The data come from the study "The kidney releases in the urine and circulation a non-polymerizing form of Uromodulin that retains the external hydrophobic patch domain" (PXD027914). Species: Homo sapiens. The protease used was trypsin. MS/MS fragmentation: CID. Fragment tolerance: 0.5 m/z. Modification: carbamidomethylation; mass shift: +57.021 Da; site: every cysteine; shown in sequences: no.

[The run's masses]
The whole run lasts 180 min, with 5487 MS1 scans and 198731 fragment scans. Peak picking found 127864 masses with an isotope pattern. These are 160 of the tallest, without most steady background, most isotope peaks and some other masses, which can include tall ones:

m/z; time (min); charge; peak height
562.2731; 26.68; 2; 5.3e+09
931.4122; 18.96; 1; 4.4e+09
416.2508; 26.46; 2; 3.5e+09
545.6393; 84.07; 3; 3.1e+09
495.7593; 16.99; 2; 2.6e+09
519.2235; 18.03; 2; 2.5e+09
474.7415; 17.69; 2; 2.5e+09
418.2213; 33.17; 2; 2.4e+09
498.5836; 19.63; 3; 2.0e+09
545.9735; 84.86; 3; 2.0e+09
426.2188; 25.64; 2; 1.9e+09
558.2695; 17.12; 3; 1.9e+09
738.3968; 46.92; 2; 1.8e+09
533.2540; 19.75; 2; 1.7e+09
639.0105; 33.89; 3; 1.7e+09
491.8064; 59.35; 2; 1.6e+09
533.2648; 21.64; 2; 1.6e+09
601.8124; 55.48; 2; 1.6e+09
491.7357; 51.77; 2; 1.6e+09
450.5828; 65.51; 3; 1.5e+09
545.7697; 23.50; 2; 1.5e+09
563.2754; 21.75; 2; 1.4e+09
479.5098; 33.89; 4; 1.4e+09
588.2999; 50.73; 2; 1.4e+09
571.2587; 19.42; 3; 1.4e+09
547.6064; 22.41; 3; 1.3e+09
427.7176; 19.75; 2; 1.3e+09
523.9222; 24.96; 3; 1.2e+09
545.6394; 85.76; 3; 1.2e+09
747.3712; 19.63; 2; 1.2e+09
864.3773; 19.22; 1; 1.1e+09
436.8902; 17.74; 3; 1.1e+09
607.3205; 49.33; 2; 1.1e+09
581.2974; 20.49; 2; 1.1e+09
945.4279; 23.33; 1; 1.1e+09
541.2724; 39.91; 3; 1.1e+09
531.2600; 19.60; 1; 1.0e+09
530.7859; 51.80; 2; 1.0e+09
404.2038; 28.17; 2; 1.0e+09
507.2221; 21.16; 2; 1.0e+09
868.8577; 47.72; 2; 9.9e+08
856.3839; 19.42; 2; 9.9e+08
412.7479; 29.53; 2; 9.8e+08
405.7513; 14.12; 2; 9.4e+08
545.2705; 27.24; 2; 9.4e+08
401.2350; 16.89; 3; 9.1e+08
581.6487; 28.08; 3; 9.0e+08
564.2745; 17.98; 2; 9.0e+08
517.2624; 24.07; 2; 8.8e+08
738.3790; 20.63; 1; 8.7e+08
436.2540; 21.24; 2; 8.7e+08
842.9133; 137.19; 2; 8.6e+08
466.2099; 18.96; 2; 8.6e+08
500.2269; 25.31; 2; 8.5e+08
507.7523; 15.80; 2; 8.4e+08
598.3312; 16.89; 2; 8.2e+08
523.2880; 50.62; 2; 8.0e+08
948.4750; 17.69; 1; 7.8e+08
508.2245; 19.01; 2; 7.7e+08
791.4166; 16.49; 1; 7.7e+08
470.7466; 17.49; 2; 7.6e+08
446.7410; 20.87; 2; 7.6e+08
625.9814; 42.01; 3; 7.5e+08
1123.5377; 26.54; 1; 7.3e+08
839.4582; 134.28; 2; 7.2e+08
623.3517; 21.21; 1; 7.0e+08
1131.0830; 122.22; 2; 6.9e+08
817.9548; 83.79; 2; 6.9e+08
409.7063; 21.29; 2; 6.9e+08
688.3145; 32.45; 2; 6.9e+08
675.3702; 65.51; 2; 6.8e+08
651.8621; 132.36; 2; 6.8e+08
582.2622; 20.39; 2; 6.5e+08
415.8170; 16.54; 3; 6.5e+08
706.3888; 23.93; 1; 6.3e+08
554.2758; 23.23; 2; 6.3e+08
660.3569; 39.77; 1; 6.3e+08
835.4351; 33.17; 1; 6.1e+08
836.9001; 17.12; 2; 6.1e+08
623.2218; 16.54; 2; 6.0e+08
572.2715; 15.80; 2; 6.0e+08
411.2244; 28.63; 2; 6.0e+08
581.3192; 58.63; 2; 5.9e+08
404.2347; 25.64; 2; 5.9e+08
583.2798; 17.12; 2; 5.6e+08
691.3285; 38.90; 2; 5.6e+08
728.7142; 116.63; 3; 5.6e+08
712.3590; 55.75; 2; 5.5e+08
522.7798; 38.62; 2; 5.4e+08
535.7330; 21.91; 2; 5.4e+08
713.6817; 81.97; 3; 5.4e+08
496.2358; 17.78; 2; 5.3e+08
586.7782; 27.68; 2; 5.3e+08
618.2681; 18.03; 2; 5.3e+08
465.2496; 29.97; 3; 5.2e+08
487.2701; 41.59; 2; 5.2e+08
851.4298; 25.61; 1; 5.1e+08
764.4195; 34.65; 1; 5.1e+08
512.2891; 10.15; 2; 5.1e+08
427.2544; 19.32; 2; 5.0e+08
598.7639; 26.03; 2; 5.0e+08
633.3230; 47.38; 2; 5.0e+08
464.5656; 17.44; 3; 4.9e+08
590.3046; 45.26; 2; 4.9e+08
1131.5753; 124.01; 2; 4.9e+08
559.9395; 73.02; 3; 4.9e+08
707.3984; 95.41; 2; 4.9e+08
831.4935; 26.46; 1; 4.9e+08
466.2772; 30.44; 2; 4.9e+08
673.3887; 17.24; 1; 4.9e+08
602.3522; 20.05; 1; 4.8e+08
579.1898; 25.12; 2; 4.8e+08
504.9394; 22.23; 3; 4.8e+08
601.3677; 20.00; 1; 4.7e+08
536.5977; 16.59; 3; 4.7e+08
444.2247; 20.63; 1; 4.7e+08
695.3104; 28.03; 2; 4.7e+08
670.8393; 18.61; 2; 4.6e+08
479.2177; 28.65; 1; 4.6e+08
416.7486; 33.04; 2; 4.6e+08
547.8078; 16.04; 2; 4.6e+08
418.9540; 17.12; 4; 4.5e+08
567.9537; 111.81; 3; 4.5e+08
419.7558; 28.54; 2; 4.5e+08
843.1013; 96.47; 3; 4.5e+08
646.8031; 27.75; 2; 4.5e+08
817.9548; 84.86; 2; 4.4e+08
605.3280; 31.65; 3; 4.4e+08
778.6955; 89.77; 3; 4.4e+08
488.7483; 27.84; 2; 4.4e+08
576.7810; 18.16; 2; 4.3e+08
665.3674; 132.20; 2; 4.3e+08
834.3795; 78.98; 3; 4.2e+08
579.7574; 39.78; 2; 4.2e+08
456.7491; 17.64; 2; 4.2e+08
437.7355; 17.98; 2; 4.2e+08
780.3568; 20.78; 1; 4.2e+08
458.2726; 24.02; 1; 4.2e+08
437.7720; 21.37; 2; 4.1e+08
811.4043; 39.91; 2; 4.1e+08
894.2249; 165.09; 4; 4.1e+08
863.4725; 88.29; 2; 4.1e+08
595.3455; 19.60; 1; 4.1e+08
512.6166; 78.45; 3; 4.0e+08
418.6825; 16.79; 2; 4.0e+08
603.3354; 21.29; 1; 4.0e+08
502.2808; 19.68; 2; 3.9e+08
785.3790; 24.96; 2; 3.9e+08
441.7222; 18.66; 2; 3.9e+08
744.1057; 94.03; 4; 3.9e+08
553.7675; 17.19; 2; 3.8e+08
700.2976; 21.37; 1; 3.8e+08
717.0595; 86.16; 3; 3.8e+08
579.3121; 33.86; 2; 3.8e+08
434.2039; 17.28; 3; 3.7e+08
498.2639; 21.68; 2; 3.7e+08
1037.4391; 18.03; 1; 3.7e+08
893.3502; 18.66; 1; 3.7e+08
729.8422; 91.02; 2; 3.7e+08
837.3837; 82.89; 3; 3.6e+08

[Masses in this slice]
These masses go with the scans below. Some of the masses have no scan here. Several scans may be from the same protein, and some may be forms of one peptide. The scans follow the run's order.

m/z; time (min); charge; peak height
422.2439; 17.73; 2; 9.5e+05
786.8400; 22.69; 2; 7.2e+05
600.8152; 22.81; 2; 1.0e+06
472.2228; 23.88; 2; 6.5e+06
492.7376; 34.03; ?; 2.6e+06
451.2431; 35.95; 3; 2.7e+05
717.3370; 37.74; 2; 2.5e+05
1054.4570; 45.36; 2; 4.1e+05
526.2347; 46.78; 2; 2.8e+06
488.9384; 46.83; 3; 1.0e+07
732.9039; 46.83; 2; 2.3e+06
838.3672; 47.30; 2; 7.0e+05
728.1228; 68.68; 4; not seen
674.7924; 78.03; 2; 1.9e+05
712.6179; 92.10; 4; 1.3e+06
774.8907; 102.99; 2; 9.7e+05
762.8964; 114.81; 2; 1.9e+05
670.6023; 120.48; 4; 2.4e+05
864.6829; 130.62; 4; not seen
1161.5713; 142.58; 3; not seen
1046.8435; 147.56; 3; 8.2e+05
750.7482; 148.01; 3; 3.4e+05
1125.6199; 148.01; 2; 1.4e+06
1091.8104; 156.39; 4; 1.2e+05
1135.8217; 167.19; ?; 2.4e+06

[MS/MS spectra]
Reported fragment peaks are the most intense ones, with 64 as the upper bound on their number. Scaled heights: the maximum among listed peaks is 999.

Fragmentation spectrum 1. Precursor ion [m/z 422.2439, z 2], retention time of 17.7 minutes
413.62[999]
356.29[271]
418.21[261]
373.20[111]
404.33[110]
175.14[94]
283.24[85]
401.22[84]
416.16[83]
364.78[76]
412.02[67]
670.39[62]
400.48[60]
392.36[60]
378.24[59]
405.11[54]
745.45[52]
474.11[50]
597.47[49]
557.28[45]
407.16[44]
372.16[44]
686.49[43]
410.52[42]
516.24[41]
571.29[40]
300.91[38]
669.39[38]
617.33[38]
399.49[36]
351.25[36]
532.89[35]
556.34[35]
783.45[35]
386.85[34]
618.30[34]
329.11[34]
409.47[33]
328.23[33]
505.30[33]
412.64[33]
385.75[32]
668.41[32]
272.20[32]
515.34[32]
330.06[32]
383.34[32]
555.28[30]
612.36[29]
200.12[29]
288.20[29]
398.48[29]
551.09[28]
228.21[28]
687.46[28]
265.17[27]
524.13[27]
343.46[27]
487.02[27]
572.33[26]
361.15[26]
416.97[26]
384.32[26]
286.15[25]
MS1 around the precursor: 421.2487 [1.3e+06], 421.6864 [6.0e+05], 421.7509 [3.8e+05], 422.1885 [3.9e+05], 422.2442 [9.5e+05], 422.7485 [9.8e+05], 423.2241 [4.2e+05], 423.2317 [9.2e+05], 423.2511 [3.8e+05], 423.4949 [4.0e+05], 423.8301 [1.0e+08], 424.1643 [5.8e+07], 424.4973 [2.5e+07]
Matched peaks: 175.14: y(1); 272.20: b(2); 288.20: y(2); 329.11: b(3); 413.62: precursor-H2O++; 416.16: y(3); 416.97: y(3) isotope; 515.34: y(4); 556.34: b(5); 670.39: y(6)-NH3
Peptide candidates:
  RDGVQIR (probable)

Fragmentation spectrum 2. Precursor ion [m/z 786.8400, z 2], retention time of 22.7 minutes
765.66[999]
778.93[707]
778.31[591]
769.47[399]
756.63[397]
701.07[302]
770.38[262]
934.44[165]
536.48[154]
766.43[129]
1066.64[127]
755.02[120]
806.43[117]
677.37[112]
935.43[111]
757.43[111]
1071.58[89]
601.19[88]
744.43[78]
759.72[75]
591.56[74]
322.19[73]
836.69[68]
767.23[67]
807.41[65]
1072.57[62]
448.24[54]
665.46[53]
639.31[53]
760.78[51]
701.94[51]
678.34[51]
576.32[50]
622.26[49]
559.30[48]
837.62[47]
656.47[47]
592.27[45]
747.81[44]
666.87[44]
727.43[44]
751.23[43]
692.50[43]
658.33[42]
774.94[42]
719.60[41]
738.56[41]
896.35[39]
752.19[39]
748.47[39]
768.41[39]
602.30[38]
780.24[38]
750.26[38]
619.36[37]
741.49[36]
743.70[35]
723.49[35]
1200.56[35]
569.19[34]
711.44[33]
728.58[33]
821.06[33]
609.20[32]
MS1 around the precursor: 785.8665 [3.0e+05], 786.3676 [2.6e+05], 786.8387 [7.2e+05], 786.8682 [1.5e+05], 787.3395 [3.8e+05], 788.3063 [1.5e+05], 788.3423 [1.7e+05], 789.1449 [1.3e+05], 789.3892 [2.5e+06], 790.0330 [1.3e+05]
Matched peaks: 448.24: y(3); 536.48: y(8)++; 559.30: y(4)-NH3; 576.32: y(4); 601.19: y(9)++; 639.31: b(5); 677.37: y(5); 678.34: y(5) isotope; 701.07: y(11)++; 750.26: b(6)-NH3; 778.31: precursor-H2O++; 806.43: y(6); 807.41: y(6) isotope; 896.35: b(7); 934.44: y(7); 935.43: y(7) isotope; 1071.58: y(8); 1072.57: y(8) isotope; 1200.56: y(9)
Peptide candidates:
  (carb)-EAEEHQETQCLR (probable)
Protein: Retinoic acid receptor responder protein 2 (RARRES2, Q99969)

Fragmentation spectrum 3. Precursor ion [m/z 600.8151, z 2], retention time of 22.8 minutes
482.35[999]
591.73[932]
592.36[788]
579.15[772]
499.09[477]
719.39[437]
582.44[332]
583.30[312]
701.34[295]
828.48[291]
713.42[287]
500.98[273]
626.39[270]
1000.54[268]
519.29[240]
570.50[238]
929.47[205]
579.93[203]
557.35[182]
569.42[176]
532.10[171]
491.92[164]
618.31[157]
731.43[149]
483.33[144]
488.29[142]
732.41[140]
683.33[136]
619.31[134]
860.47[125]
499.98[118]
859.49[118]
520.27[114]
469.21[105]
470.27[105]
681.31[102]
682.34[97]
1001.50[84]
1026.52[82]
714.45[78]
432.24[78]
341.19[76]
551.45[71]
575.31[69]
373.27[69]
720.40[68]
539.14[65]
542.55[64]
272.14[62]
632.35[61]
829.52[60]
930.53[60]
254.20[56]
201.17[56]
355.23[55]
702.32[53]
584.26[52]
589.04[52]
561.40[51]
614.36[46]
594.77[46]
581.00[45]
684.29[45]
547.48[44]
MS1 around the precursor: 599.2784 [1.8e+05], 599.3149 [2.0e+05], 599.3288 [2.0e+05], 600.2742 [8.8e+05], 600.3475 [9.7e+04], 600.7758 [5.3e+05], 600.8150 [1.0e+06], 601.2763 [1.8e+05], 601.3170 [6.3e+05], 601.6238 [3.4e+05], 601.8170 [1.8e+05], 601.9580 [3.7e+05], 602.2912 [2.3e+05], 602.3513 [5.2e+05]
Matched peaks: 201.17: b(2); 254.20: b(3)-H2O; 272.14: b(3); 355.23: b(4)-H2O; 373.27: b(4); 482.35: y(4); 483.33: y(4) isotope; 488.29: b(5); 491.92: y(10)-H2O++; 500.98: y(10)++; 557.35: b(6)-H2O; 569.42: y(5); 575.31: b(6); 591.73: precursor-H2O++; 614.36: b(7)-H2O; 626.39: y(6); 632.35: b(7); 701.34: b(8)-H2O; 702.32: b(8)-H2O isotope; 713.42: y(7); 714.45: y(7) isotope; 719.39: b(8); 720.40: b(8) isotope; 828.48: y(8); 829.52: y(8) isotope; 929.47: y(9); 930.53: y(9) isotope; 1000.54: y(10); 1001.50: y(10) isotope; 1026.52: b(11)
Peptide candidates:
  VTATDSGSPPLR (confident)
Protein: Protocadherin-16 (DCHS1, Q96JQ0)

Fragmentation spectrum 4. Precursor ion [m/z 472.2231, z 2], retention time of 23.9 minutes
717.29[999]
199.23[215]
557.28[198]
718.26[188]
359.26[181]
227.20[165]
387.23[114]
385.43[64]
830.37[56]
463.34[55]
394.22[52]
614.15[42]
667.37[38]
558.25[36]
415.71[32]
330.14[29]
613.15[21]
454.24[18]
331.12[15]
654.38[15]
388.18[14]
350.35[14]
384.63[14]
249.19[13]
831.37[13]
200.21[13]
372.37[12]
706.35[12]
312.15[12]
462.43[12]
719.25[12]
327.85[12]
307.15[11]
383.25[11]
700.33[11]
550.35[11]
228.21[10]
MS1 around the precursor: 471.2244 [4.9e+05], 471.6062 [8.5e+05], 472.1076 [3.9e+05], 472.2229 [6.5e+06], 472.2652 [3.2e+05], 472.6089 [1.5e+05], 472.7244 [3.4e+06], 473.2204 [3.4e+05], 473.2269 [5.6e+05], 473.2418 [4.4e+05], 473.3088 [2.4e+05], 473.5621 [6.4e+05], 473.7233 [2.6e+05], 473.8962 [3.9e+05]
Matched peaks: 199.23: a(2); 227.20: b(2); 359.26: a(3); 387.23: b(3); 388.18: b(3) isotope; 394.22: y(3); 415.71: y(6)++; 463.34: precursor-H2O++; 557.28: y(4); 558.25: y(4) isotope; 717.29: y(5); 718.26: y(5) isotope; 830.37: y(6); 831.37: y(6) isotope
Peptide candidates:
  LLCYSCK (confident)
Protein: Prostate stem cell antigen (PSCA, O43653)

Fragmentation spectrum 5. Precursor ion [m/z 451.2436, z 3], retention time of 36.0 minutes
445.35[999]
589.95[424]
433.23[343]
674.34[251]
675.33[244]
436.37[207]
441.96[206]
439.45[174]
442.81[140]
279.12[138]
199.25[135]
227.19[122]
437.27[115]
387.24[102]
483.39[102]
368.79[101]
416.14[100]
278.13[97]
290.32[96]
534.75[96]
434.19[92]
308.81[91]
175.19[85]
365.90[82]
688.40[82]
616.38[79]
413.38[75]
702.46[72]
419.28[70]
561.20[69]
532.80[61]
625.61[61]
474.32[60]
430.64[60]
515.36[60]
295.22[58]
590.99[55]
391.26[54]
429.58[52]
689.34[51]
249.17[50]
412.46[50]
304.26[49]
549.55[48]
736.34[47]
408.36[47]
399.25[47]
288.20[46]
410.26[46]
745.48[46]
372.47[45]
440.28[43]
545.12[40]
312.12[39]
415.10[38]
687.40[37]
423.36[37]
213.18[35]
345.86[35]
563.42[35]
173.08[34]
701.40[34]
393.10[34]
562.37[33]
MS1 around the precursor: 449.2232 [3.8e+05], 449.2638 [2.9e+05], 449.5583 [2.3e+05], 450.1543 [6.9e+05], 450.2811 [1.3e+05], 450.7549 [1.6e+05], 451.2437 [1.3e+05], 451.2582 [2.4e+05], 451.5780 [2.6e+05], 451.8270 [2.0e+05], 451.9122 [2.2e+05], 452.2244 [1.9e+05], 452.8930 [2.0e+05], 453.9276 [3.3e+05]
Matched peaks: 175.19: y(1); 199.25: b(3)++; 288.20: y(2); 308.81: y(5)++; 368.79: b(6)++; 387.24: y(3); 445.35: precursor-H2O+++; 483.39: b(8)++; 515.36: y(4); 616.38: y(5); 736.34: b(6); 745.48: y(6)
Peptide candidates:
  VHCPIETQVLR (confident)
Protein: Retinoic acid receptor responder protein 2 (RARRES2, Q99969)

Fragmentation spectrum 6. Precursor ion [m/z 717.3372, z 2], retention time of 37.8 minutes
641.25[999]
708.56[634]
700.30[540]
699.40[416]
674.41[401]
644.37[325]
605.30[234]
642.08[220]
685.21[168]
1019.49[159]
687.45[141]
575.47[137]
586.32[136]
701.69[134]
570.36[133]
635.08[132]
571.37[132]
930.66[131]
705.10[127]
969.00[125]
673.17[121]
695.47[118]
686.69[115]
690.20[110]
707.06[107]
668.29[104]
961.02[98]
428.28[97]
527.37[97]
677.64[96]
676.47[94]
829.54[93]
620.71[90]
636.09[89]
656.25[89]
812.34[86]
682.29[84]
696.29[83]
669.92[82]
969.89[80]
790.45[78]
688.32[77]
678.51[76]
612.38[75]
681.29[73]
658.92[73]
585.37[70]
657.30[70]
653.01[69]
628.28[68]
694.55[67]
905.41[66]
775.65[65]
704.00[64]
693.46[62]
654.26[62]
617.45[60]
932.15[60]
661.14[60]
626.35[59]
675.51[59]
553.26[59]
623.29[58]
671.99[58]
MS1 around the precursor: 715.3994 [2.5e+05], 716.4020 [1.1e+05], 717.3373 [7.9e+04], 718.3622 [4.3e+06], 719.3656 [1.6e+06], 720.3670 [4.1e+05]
Matched peaks: 605.30: y(5); 617.45: y(11)++; 626.35: b(6)-H2O; 644.37: b(6); 676.47: y(6); 708.56: precursor-H2O++; 790.45: y(7); 812.34: b(8)-NH3; 829.54: b(8); 905.41: y(8); 1019.49: y(9)
Peptide candidates:
  VTDVNDNAPAFDR (confident)
Protein: Protocadherin-16 (DCHS1, Q96JQ0)

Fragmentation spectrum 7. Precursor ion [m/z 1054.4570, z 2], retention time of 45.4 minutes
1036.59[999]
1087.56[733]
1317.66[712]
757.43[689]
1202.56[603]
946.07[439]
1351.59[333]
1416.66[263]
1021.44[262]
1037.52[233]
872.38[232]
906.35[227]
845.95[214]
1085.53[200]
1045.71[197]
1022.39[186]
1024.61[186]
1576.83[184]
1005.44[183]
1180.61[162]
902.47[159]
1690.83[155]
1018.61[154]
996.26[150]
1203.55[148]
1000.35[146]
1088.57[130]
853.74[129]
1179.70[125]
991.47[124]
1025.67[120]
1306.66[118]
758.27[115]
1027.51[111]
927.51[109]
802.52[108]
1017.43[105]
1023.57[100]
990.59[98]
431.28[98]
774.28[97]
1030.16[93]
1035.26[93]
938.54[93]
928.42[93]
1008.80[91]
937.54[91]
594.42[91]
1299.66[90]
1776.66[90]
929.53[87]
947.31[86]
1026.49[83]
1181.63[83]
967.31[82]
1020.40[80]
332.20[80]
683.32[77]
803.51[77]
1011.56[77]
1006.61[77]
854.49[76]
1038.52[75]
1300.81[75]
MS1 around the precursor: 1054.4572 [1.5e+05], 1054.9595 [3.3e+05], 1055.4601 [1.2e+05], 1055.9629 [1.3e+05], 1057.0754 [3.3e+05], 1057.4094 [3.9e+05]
Matched peaks: 332.20: y(3); 431.28: y(4); 594.42: y(5); 757.43: y(6); 758.27: y(6) isotope; 774.28: b(7)-NH3; 845.95: y(14)++; 872.38: y(7); 902.47: y(15)++; 906.35: b(8); 946.07: y(16)++; 1000.35: y(8); 1021.44: b(9); 1022.39: b(9) isotope; 1045.71: precursor-H2O++; 1087.56: y(9); 1088.57: y(9) isotope; 1202.56: y(10); 1203.55: y(10) isotope; 1299.66: y(11)-H2O; 1300.81: y(11)-H2O isotope; 1317.66: y(11); 1351.59: b(12); 1416.66: y(12); 1576.83: y(13); 1690.83: y(14); 1776.66: b(15)
Peptide candidates:
  GCSLNCVDDSQDYYVGKK (confident)
Protein: Prostate stem cell antigen (PSCA, O43653)

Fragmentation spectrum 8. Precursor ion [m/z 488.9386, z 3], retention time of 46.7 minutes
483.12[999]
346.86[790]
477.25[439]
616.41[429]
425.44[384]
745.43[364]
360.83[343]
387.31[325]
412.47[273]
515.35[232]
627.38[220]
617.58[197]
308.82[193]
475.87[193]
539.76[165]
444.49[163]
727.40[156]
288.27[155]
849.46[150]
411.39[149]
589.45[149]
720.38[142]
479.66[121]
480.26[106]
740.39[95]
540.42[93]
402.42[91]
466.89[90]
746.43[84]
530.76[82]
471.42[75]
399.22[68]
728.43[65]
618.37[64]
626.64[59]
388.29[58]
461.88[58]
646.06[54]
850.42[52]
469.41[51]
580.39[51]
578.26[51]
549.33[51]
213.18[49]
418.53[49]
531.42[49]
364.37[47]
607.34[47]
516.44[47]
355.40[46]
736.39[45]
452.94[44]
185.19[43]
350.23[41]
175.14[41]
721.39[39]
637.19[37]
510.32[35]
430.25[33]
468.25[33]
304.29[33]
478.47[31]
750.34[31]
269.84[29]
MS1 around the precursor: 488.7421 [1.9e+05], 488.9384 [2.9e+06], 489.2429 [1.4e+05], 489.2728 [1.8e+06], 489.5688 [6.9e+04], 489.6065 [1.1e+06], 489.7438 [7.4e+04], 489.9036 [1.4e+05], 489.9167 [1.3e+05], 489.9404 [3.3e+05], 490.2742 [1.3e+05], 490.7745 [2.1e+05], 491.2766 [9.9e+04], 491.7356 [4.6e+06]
Compared with scan 5, this peptide measures about 113.08 Da heavier. Recurring here: that scan's y(1), y(2), y(3), y(4), y(5), y(5)++ and y(6). Shifted by that mass, divided by the ion's charge: that scan's b(6) to 849.46 (b(7) here), b(6)++ to 425.44 (b(7)++ here), b(8)++ to 539.76 (b(9)++ here).
Matched peaks: 175.14: y(1); 185.19: a(2); 213.18: b(2); 288.27: y(2); 308.82: y(5)++; 350.23: b(3); 360.83: b(6)++; 387.31: y(3); 388.29: y(3) isotope; 425.44: b(7)++; 466.89: b(8)-H2O++; 475.87: b(8)++; 483.12: precursor-H2O+++; 510.32: b(4); 515.35: y(4); 516.44: y(4) isotope; 530.76: b(9)-H2O++; 539.76: b(9)++; 589.45: b(10)++; 607.34: b(5); 616.41: y(5); 617.58: y(5) isotope; 646.06: b(11)++; 720.38: b(6); 721.39: b(6) isotope; 727.40: y(6)-H2O; 745.43: y(6); 746.43: y(6) isotope; 849.46: b(7); 850.42: b(7) isotope
Peptide candidates:
  LVHCPIETQVLR (confident)
Protein: Retinoic acid receptor responder protein 2 (RARRES2, Q99969)

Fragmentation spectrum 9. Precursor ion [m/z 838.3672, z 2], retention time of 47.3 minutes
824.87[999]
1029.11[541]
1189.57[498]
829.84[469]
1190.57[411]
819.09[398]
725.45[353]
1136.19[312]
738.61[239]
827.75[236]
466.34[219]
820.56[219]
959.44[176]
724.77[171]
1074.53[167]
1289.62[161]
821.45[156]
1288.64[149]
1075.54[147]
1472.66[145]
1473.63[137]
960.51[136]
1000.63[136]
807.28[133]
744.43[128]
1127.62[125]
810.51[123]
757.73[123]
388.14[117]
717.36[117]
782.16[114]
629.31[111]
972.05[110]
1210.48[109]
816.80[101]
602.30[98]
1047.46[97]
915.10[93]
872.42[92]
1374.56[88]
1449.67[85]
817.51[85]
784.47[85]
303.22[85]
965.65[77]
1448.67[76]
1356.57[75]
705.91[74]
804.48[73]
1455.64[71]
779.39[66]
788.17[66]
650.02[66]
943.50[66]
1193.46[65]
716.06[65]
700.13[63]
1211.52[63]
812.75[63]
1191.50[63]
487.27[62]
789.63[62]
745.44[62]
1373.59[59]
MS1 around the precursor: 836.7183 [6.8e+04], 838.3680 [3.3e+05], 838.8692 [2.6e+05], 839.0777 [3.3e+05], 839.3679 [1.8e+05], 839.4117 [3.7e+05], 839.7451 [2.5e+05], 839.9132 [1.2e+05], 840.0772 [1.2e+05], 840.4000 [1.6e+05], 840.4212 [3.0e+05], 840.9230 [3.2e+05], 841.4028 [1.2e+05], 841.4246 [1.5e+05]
Matched peaks: 303.22: y(3); 388.14: b(3); 466.34: y(4); 487.27: b(4); 602.30: b(5); 629.31: y(5); 716.06: y(12)-H2O++; 717.36: b(6); 724.77: y(12)++; 744.43: y(6); 745.44: y(6) isotope; 782.16: y(13)++; 804.48: b(7); 829.84: precursor-H2O++; 872.42: y(7); 959.44: y(8); 960.51: y(8) isotope; 1047.46: b(9); 1074.53: y(9); 1189.57: y(10); 1190.57: y(10) isotope; 1193.46: b(10)-NH3; 1210.48: b(10); 1211.52: b(10) isotope; 1288.64: y(11); 1356.57: b(11)-NH3; 1373.59: b(11); 1448.67: y(12); 1449.67: y(12) isotope; 1455.64: b(12)-NH3; 1472.66: b(12); 1473.63: b(12) isotope
Peptide candidates:
  LNCVDDSQDYYVGK (confident)
Protein: Prostate stem cell antigen (PSCA, O43653)

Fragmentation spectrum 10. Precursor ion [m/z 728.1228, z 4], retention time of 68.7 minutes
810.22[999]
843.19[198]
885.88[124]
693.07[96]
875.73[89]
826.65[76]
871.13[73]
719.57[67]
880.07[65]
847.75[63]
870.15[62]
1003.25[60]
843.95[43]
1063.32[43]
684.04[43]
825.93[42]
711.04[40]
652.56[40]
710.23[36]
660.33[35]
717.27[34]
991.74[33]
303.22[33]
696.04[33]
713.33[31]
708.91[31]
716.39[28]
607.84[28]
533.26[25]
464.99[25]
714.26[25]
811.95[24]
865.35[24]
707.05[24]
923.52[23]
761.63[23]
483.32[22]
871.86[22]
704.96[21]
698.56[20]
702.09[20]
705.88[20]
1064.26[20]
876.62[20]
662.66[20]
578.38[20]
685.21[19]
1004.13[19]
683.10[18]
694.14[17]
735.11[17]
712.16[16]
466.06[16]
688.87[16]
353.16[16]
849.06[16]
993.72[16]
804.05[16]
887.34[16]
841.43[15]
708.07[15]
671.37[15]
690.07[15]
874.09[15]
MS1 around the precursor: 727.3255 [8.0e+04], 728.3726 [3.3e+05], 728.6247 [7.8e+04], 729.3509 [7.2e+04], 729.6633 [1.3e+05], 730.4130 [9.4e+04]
Matched peaks: 303.22: y(3); 483.32: b(5); 810.22: y(22)+++; 843.19: y(23)+++; 885.88: y(24)+++; 991.74: b(18)++
Peptide candidates:
  AALQVPEHTAFGTRYPLEPARDADAGR (probable)
Protein: Protocadherin-16 (DCHS1, Q96JQ0)

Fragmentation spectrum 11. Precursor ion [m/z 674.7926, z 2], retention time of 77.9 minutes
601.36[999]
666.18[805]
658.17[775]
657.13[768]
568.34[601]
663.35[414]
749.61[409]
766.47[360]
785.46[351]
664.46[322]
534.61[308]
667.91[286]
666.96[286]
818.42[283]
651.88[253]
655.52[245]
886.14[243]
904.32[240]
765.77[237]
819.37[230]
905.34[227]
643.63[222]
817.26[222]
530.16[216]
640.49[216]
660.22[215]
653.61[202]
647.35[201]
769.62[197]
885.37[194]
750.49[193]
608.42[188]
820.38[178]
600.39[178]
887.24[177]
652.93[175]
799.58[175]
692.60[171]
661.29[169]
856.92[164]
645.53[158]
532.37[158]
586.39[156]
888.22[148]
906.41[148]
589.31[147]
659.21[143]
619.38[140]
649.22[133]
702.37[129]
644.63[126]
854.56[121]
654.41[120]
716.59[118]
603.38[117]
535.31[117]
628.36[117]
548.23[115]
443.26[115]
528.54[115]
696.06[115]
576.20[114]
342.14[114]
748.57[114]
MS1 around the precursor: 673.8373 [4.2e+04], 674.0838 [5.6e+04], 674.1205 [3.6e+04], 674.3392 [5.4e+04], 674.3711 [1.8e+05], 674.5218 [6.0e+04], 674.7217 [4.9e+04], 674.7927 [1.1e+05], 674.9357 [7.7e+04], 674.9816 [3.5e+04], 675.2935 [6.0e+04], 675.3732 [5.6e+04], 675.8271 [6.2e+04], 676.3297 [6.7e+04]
Matched peaks: 342.14: y(2); 443.26: y(3); 530.16: y(4); 532.37: b(5); 601.36: y(5); 647.35: b(6); 666.18: precursor-H2O++; 702.37: y(6); 817.26: y(7); 904.32: y(8)
Peptide candidates:
  SLIMSDTASTCY (confident)

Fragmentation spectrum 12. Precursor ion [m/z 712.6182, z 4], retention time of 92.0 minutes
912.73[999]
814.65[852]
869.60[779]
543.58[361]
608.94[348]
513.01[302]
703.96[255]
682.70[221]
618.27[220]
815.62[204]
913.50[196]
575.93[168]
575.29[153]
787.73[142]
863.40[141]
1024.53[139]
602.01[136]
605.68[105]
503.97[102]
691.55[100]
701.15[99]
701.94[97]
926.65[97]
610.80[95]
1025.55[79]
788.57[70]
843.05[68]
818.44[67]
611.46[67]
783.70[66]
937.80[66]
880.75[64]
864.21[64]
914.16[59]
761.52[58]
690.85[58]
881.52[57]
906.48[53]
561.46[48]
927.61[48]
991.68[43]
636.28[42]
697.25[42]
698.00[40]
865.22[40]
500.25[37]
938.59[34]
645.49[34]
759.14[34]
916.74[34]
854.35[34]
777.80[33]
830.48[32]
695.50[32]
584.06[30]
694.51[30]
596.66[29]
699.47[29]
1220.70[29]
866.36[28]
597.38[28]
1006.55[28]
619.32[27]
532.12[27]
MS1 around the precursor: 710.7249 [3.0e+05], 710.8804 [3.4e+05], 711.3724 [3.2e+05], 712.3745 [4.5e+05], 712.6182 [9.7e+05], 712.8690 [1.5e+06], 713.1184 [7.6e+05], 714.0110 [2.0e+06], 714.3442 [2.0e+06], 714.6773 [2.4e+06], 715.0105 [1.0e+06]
Matched peaks: 500.25: b(4); 513.01: b(10)++; 543.58: y(14)+++; 575.29: y(4); 597.38: b(5); 608.94: y(16)+++; 610.80: b(12)++; 814.65: y(14)++; 869.60: y(24)+++; 912.73: y(16)++; 991.68: y(18)++; 1006.55: b(10)-H2O; 1024.53: b(10); 1025.55: b(10) isotope; 1220.70: b(12)
Peptide candidates:
  LETRPGPDGTPVPELVVTGELDREN(deam)R (likely)
Protein: Protocadherin-16 (DCHS1, Q96JQ0), if the peptide is right

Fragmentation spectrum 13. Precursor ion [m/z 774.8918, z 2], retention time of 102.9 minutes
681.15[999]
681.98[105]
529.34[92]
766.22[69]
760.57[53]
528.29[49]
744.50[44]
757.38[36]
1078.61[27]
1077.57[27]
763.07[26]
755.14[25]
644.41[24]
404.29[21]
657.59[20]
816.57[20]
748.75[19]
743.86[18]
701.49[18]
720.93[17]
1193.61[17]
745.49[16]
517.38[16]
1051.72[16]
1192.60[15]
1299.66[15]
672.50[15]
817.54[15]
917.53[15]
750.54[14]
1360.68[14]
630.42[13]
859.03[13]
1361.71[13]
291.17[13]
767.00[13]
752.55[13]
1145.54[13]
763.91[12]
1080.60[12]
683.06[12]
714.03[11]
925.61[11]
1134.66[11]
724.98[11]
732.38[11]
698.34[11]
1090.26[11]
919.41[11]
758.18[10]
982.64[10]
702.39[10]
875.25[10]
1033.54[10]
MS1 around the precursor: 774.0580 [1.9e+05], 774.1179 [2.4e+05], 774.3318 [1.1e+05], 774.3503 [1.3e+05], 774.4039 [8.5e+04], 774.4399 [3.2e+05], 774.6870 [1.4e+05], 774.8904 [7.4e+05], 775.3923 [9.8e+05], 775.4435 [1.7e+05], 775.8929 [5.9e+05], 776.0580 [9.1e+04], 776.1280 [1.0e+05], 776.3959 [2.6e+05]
Matched peaks: 404.29: y(4); 681.15: y(12)++; 1077.57: y(9)
Peptide candidates:
  TSPAN(deam)CTWLILGSK (probable)
Protein: Low-density lipoprotein receptor-related protein 10 (LRP10, Q7Z4F1)

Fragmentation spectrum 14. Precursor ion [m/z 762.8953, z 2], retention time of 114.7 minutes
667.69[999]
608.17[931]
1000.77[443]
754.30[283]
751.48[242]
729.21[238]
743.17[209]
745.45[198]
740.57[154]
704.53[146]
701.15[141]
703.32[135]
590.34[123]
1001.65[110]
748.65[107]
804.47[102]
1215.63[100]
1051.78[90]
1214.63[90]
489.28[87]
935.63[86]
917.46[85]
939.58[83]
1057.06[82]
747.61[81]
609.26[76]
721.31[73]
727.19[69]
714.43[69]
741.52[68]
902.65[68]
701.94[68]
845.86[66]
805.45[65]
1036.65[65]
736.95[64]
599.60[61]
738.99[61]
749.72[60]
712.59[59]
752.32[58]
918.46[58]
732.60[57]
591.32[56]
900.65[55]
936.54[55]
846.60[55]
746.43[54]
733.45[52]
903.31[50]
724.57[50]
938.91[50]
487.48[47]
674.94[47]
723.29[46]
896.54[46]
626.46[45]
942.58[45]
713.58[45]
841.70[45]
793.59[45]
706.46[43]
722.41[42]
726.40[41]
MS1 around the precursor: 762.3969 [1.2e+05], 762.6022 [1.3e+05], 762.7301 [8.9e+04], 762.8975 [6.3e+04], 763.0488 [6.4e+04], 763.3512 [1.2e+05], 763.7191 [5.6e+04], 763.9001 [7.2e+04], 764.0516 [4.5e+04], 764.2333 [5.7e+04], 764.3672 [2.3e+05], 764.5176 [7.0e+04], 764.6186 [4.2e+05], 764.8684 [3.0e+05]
Matched peaks: 489.28: y(3); 590.34: y(4); 591.32: y(4) isotope; 608.17: b(5) or y(10)++; 703.32: y(5) or b(6)-H2O; 721.31: b(6); 722.41: b(6) isotope; 804.47: y(6); 805.45: y(6) isotope; 917.46: y(7) or b(8)-H2O; 935.63: b(8); 936.54: b(8) isotope; 1036.65: b(9); 1214.63: y(10)
Peptide candidates:
  FYPAEITLTWQR (confident)
Protein: HLA class I histocompatibility antigen, C alpha chain (HLA-C, P10321) (or a close relative)

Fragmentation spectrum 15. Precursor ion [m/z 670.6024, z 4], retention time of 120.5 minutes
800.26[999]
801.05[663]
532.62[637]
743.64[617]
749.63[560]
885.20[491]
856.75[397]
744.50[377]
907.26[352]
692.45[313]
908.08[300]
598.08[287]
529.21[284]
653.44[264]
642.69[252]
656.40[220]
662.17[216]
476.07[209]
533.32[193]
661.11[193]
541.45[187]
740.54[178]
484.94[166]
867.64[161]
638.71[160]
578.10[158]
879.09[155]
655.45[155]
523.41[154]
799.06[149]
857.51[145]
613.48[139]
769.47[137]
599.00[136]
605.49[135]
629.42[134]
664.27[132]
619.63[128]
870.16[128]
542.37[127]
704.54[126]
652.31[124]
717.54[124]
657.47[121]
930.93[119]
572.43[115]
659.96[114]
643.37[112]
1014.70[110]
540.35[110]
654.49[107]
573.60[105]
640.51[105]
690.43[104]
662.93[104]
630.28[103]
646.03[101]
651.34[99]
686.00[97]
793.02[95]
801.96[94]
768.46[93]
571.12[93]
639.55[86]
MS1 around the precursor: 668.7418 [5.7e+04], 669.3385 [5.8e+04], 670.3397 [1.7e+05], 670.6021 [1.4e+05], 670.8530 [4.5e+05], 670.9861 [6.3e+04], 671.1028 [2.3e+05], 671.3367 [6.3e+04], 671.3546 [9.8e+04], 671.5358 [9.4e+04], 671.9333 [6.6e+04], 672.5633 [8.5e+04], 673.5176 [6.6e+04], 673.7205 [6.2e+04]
Matched peaks: 484.94: b(9)++; 540.35: b(5); 541.45: b(10)++; 651.34: y(5); 653.44: b(6); 654.49: b(6) isotope; 655.45: b(12)++; 686.00: y(12)++; 743.64: y(13)++; 768.46: b(7); 800.26: y(14)++; 856.75: y(15)++; 867.64: b(8); 907.26: y(16)++
Peptide candidates:
  RAQALLDVTLLDIN(deam)DHAPAFNQSR (possible)
  RAQALLDVTLLDINDHAPAFN(deam)QSR (unlikely)
  RAQALLDVTLLDINDHAPAFNQ(deam)SR (unlikely)
Protein: Protocadherin-16 (DCHS1, Q96JQ0)

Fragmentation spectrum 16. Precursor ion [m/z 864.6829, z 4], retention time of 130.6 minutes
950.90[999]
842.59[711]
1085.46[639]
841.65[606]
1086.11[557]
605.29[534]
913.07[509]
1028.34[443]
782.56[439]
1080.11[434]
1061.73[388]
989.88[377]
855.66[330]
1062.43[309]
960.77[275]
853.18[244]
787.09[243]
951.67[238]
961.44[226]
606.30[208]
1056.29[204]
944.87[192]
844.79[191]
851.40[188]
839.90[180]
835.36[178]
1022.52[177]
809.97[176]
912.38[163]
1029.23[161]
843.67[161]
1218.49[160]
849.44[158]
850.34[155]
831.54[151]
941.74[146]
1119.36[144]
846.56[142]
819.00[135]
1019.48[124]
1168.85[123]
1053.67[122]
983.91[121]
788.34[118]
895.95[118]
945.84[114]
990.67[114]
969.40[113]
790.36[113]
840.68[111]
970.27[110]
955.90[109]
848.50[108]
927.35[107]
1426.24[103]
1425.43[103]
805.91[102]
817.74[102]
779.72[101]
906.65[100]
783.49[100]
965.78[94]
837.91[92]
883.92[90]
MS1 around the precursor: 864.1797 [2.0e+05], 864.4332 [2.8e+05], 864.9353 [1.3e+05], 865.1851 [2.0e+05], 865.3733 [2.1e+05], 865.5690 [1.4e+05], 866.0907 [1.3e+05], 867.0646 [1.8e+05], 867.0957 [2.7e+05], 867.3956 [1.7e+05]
Matched peaks: 605.29: y(5); 606.30: y(5) isotope; 790.36: y(7); 842.59: y(15)++; 950.90: b(28)+++; 960.77: y(27)+++; 965.78: y(17)++; 989.88: y(28)+++; 1019.48: y(9); 1061.73: y(30)+++; 1085.46: y(31)+++; 1168.85: b(23)++; 1218.49: b(24)++; 1425.43: b(28)++
Peptide candidates:
  VTATDSGSPPLRAEAAFVLHVTDVNDNAPAFDR picked at isotope +2 (confident)
Protein: Protocadherin-16 (DCHS1, Q96JQ0)

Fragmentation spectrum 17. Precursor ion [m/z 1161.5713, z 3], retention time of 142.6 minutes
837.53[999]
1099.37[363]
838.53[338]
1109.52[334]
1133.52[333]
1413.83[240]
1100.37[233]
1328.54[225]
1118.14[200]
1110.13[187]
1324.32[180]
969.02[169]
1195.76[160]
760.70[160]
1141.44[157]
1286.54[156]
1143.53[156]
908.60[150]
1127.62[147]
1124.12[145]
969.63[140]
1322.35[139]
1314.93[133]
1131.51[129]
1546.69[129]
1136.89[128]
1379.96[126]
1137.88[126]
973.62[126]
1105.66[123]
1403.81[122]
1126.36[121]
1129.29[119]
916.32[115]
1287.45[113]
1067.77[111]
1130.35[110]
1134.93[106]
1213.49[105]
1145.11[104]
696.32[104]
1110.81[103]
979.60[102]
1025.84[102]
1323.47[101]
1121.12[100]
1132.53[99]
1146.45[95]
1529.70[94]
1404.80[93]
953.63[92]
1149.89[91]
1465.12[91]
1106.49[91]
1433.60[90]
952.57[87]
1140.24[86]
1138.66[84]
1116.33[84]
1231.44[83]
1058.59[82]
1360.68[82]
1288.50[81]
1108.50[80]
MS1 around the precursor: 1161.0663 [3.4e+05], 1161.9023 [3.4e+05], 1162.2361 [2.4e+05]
Matched peaks: 837.53: y(8); 838.53: y(8) isotope; 908.60: y(9); 969.02: y(20)++; 973.62: b(19)-H2O++ or b(9); 979.60: y(10); 1025.84: y(21)++; 1099.37: y(22)++; 1108.50: y(11); 1195.76: y(12); 1286.54: b(12); 1287.45: b(12) isotope; 1433.60: b(13); 1529.70: b(14)-NH3; 1546.69: b(14)
Peptide candidates:
  DANDNQPSMTVIFLSADGSPQVSEAAPPGQLVAR (probable)
Protein: Protocadherin-16 (DCHS1, Q96JQ0)

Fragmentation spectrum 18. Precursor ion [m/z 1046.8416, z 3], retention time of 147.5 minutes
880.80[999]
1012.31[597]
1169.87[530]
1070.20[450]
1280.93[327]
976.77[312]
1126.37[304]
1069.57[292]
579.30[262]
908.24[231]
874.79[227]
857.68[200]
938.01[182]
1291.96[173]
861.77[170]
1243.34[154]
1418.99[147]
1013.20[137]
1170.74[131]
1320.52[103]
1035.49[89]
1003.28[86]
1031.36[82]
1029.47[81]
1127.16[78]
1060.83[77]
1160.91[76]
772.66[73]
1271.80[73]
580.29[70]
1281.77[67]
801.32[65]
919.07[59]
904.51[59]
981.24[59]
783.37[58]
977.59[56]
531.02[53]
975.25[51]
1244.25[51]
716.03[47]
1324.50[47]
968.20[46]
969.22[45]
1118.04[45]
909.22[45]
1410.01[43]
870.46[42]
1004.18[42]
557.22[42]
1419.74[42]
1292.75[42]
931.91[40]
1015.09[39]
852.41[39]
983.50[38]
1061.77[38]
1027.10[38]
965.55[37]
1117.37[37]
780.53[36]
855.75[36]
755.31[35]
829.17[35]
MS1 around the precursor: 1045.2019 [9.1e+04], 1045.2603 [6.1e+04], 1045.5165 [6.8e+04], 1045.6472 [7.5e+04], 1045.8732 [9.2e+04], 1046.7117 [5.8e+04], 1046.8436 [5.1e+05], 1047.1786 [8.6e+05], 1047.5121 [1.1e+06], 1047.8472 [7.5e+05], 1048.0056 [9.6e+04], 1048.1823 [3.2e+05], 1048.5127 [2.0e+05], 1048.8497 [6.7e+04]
Matched peaks: 557.22: b(6); 579.30: y(4); 580.29: y(4) isotope; 783.37: b(8)-H2O; 801.32: b(8); 857.68: y(14)++; 861.77: y(22)+++; 874.79: y(23)-H2O+++ or y(23)-NH3+++; 880.80: y(23)+++; 904.51: y(7); 908.24: y(15)++; 938.01: y(25)+++; 976.77: y(16)++; 1003.28: y(17)-H2O++; 1012.31: y(17)++; 1031.36: b(20)-H2O++ or b(20)-NH3++; 1069.57: y(18)++; 1126.37: y(19)++; 1169.87: y(20)++; 1243.34: y(21)++; 1280.93: b(24)++; 1291.96: y(22)++; 1320.52: y(23)++; 1324.50: b(13); 1418.99: b(26)++
Peptide candidates:
  (pyro)-QSEGDGPFSIDAHTGLLQLERPLDFEQR (confident)
Protein: Protocadherin-16 (DCHS1, Q96JQ0)

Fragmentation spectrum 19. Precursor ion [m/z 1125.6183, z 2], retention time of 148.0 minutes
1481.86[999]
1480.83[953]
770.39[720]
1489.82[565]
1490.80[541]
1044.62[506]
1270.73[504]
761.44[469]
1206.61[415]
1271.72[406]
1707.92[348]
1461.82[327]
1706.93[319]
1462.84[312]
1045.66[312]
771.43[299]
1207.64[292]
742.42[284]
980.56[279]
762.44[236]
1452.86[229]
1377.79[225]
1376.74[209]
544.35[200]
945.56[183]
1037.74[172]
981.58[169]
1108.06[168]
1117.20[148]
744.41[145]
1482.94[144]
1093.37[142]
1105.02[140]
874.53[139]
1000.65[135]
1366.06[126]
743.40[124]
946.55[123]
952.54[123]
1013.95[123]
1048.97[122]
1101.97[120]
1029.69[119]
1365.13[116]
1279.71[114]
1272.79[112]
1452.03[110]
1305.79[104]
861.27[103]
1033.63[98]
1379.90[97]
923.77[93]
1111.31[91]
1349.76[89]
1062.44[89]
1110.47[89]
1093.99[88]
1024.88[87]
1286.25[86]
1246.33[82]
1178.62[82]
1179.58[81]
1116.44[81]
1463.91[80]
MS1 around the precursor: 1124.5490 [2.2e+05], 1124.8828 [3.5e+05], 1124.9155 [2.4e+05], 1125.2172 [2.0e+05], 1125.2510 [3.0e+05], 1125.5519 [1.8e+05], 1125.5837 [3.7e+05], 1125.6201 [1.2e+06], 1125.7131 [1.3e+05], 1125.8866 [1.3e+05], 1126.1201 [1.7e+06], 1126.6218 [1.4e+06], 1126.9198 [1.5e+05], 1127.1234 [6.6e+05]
Matched peaks: 544.35: b(4); 742.42: a(6); 744.41: y(7)-NH3; 761.44: y(7); 762.44: y(7) isotope; 770.39: b(6); 771.43: b(6) isotope; 874.53: y(8); 945.56: y(9); 946.55: y(9) isotope; 952.54: a(8); 980.56: b(8); 981.58: b(8) isotope; 1044.62: y(10); 1045.66: y(10) isotope; 1178.62: a(10); 1206.61: b(10); 1207.64: b(10) isotope; 1270.73: y(12); 1271.72: y(12) isotope; 1305.79: b(11); 1376.74: b(12); 1377.79: b(12) isotope; 1480.83: y(14); 1481.86: y(14) isotope; 1489.82: b(13); 1490.80: b(13) isotope; 1706.93: y(16); 1707.92: y(16) isotope
Peptide candidates:
  (pyro)-QLYRPEPLPEVALPGSFVVR (probable)
Protein: Protocadherin-16 (DCHS1, Q96JQ0)

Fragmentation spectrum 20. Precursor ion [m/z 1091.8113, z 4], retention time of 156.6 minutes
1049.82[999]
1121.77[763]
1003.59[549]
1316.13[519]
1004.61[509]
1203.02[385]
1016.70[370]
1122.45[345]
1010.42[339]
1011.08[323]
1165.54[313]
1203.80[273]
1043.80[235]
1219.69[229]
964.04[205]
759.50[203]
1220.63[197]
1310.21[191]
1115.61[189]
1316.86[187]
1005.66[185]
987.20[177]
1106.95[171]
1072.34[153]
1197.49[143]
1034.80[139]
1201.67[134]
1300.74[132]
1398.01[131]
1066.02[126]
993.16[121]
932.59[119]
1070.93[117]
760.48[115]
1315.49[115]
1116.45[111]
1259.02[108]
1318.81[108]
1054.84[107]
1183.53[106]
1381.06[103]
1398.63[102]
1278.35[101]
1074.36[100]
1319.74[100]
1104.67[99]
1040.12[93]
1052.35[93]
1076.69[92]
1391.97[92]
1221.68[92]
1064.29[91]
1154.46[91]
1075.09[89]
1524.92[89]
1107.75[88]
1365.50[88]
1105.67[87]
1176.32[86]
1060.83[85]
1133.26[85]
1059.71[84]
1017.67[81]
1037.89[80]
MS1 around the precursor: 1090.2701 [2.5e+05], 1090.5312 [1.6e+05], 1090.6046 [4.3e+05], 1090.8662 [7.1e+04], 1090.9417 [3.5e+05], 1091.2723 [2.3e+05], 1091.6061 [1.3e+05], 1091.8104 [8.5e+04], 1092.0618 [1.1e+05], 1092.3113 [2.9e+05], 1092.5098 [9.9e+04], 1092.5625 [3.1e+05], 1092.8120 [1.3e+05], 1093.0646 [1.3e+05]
Matched peaks: 759.50: y(7); 760.48: y(7) isotope; 1003.59: y(9); 1034.80: b(18)++; 1104.67: y(10); 1105.67: y(10) isotope; 1201.67: y(11)-H2O; 1203.02: b(32)+++; 1219.69: y(11); 1220.63: y(11) isotope; 1300.74: y(12)-H2O; 1318.81: y(12); 1319.74: y(12) isotope
Peptide candidates:
  GLQVALEEFHKHPPVQWAFQETSVESAVDTPFPAGIFVR (probable)
Protein: Retinoic acid receptor responder protein 2 (RARRES2, Q99969)

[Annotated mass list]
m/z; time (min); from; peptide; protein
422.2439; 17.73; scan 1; RDGVQIR; -
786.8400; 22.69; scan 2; (carb)-EAEEHQETQCLR; RARRES2
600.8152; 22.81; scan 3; VTATDSGSPPLR; DCHS1
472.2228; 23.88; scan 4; LLCYSCK; PSCA
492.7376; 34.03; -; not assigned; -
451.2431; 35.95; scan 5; VHCPIETQVLR; RARRES2
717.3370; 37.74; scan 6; VTDVNDNAPAFDR; DCHS1
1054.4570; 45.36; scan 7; GCSLNCVDDSQDYYVGKK; PSCA
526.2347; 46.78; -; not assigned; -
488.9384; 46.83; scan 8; LVHCPIETQVLR; RARRES2
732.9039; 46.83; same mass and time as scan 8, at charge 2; LVHCPIETQVLR; RARRES2
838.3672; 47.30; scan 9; LNCVDDSQDYYVGK; PSCA
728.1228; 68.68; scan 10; AALQVPEHTAFGTRYPLEPARDADAGR; DCHS1
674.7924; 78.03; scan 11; SLIMSDTASTCY; -
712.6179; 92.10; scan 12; LETRPGPDGTPVPELVVTGELDREN(deam)R (uncertain); DCHS1, if the peptide is right
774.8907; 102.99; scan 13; TSPAN(deam)CTWLILGSK; LRP10
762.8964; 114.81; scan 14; FYPAEITLTWQR; HLA-C (or a close relative)
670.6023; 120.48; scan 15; RAQALLDVTLLDIN(deam)DHAPAFNQSR (site uncertain); DCHS1
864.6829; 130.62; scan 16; VTATDSGSPPLRAEAAFVLHVTDVNDNAPAFDR picked at isotope +2; DCHS1
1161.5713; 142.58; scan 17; DANDNQPSMTVIFLSADGSPQVSEAAPPGQLVAR; DCHS1
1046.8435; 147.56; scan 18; (pyro)-QSEGDGPFSIDAHTGLLQLERPLDFEQR; DCHS1
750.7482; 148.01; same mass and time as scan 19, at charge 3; (pyro)-QLYRPEPLPEVALPGSFVVR; DCHS1
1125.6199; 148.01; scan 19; (pyro)-QLYRPEPLPEVALPGSFVVR; DCHS1
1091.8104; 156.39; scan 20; GLQVALEEFHKHPPVQWAFQETSVESAVDTPFPAGIFVR; RARRES2
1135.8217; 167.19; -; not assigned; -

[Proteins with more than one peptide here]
- Scans 2, 5, 8 and 20: 4 peptides of Retinoic acid receptor responder protein 2 (RARRES2, Q99969). These scans cover residues 29-67 and 114-137 of its 163 residues.
- Scans 3, 6, 10, 15, 16, 17, 18 and 19: 8 peptides of Protocadherin-16 (DCHS1, Q96JQ0). These scans cover residues 148-174, 236-259, 298-325, 354-387 and 442-494 of its 3298 residues. Scan 12 may belong here too.
- Scans 4, 7 and 9: 3 peptides of Prostate stem cell antigen (PSCA, O43653). These scans cover residues 12-18 and 56-73 of its 114 residues.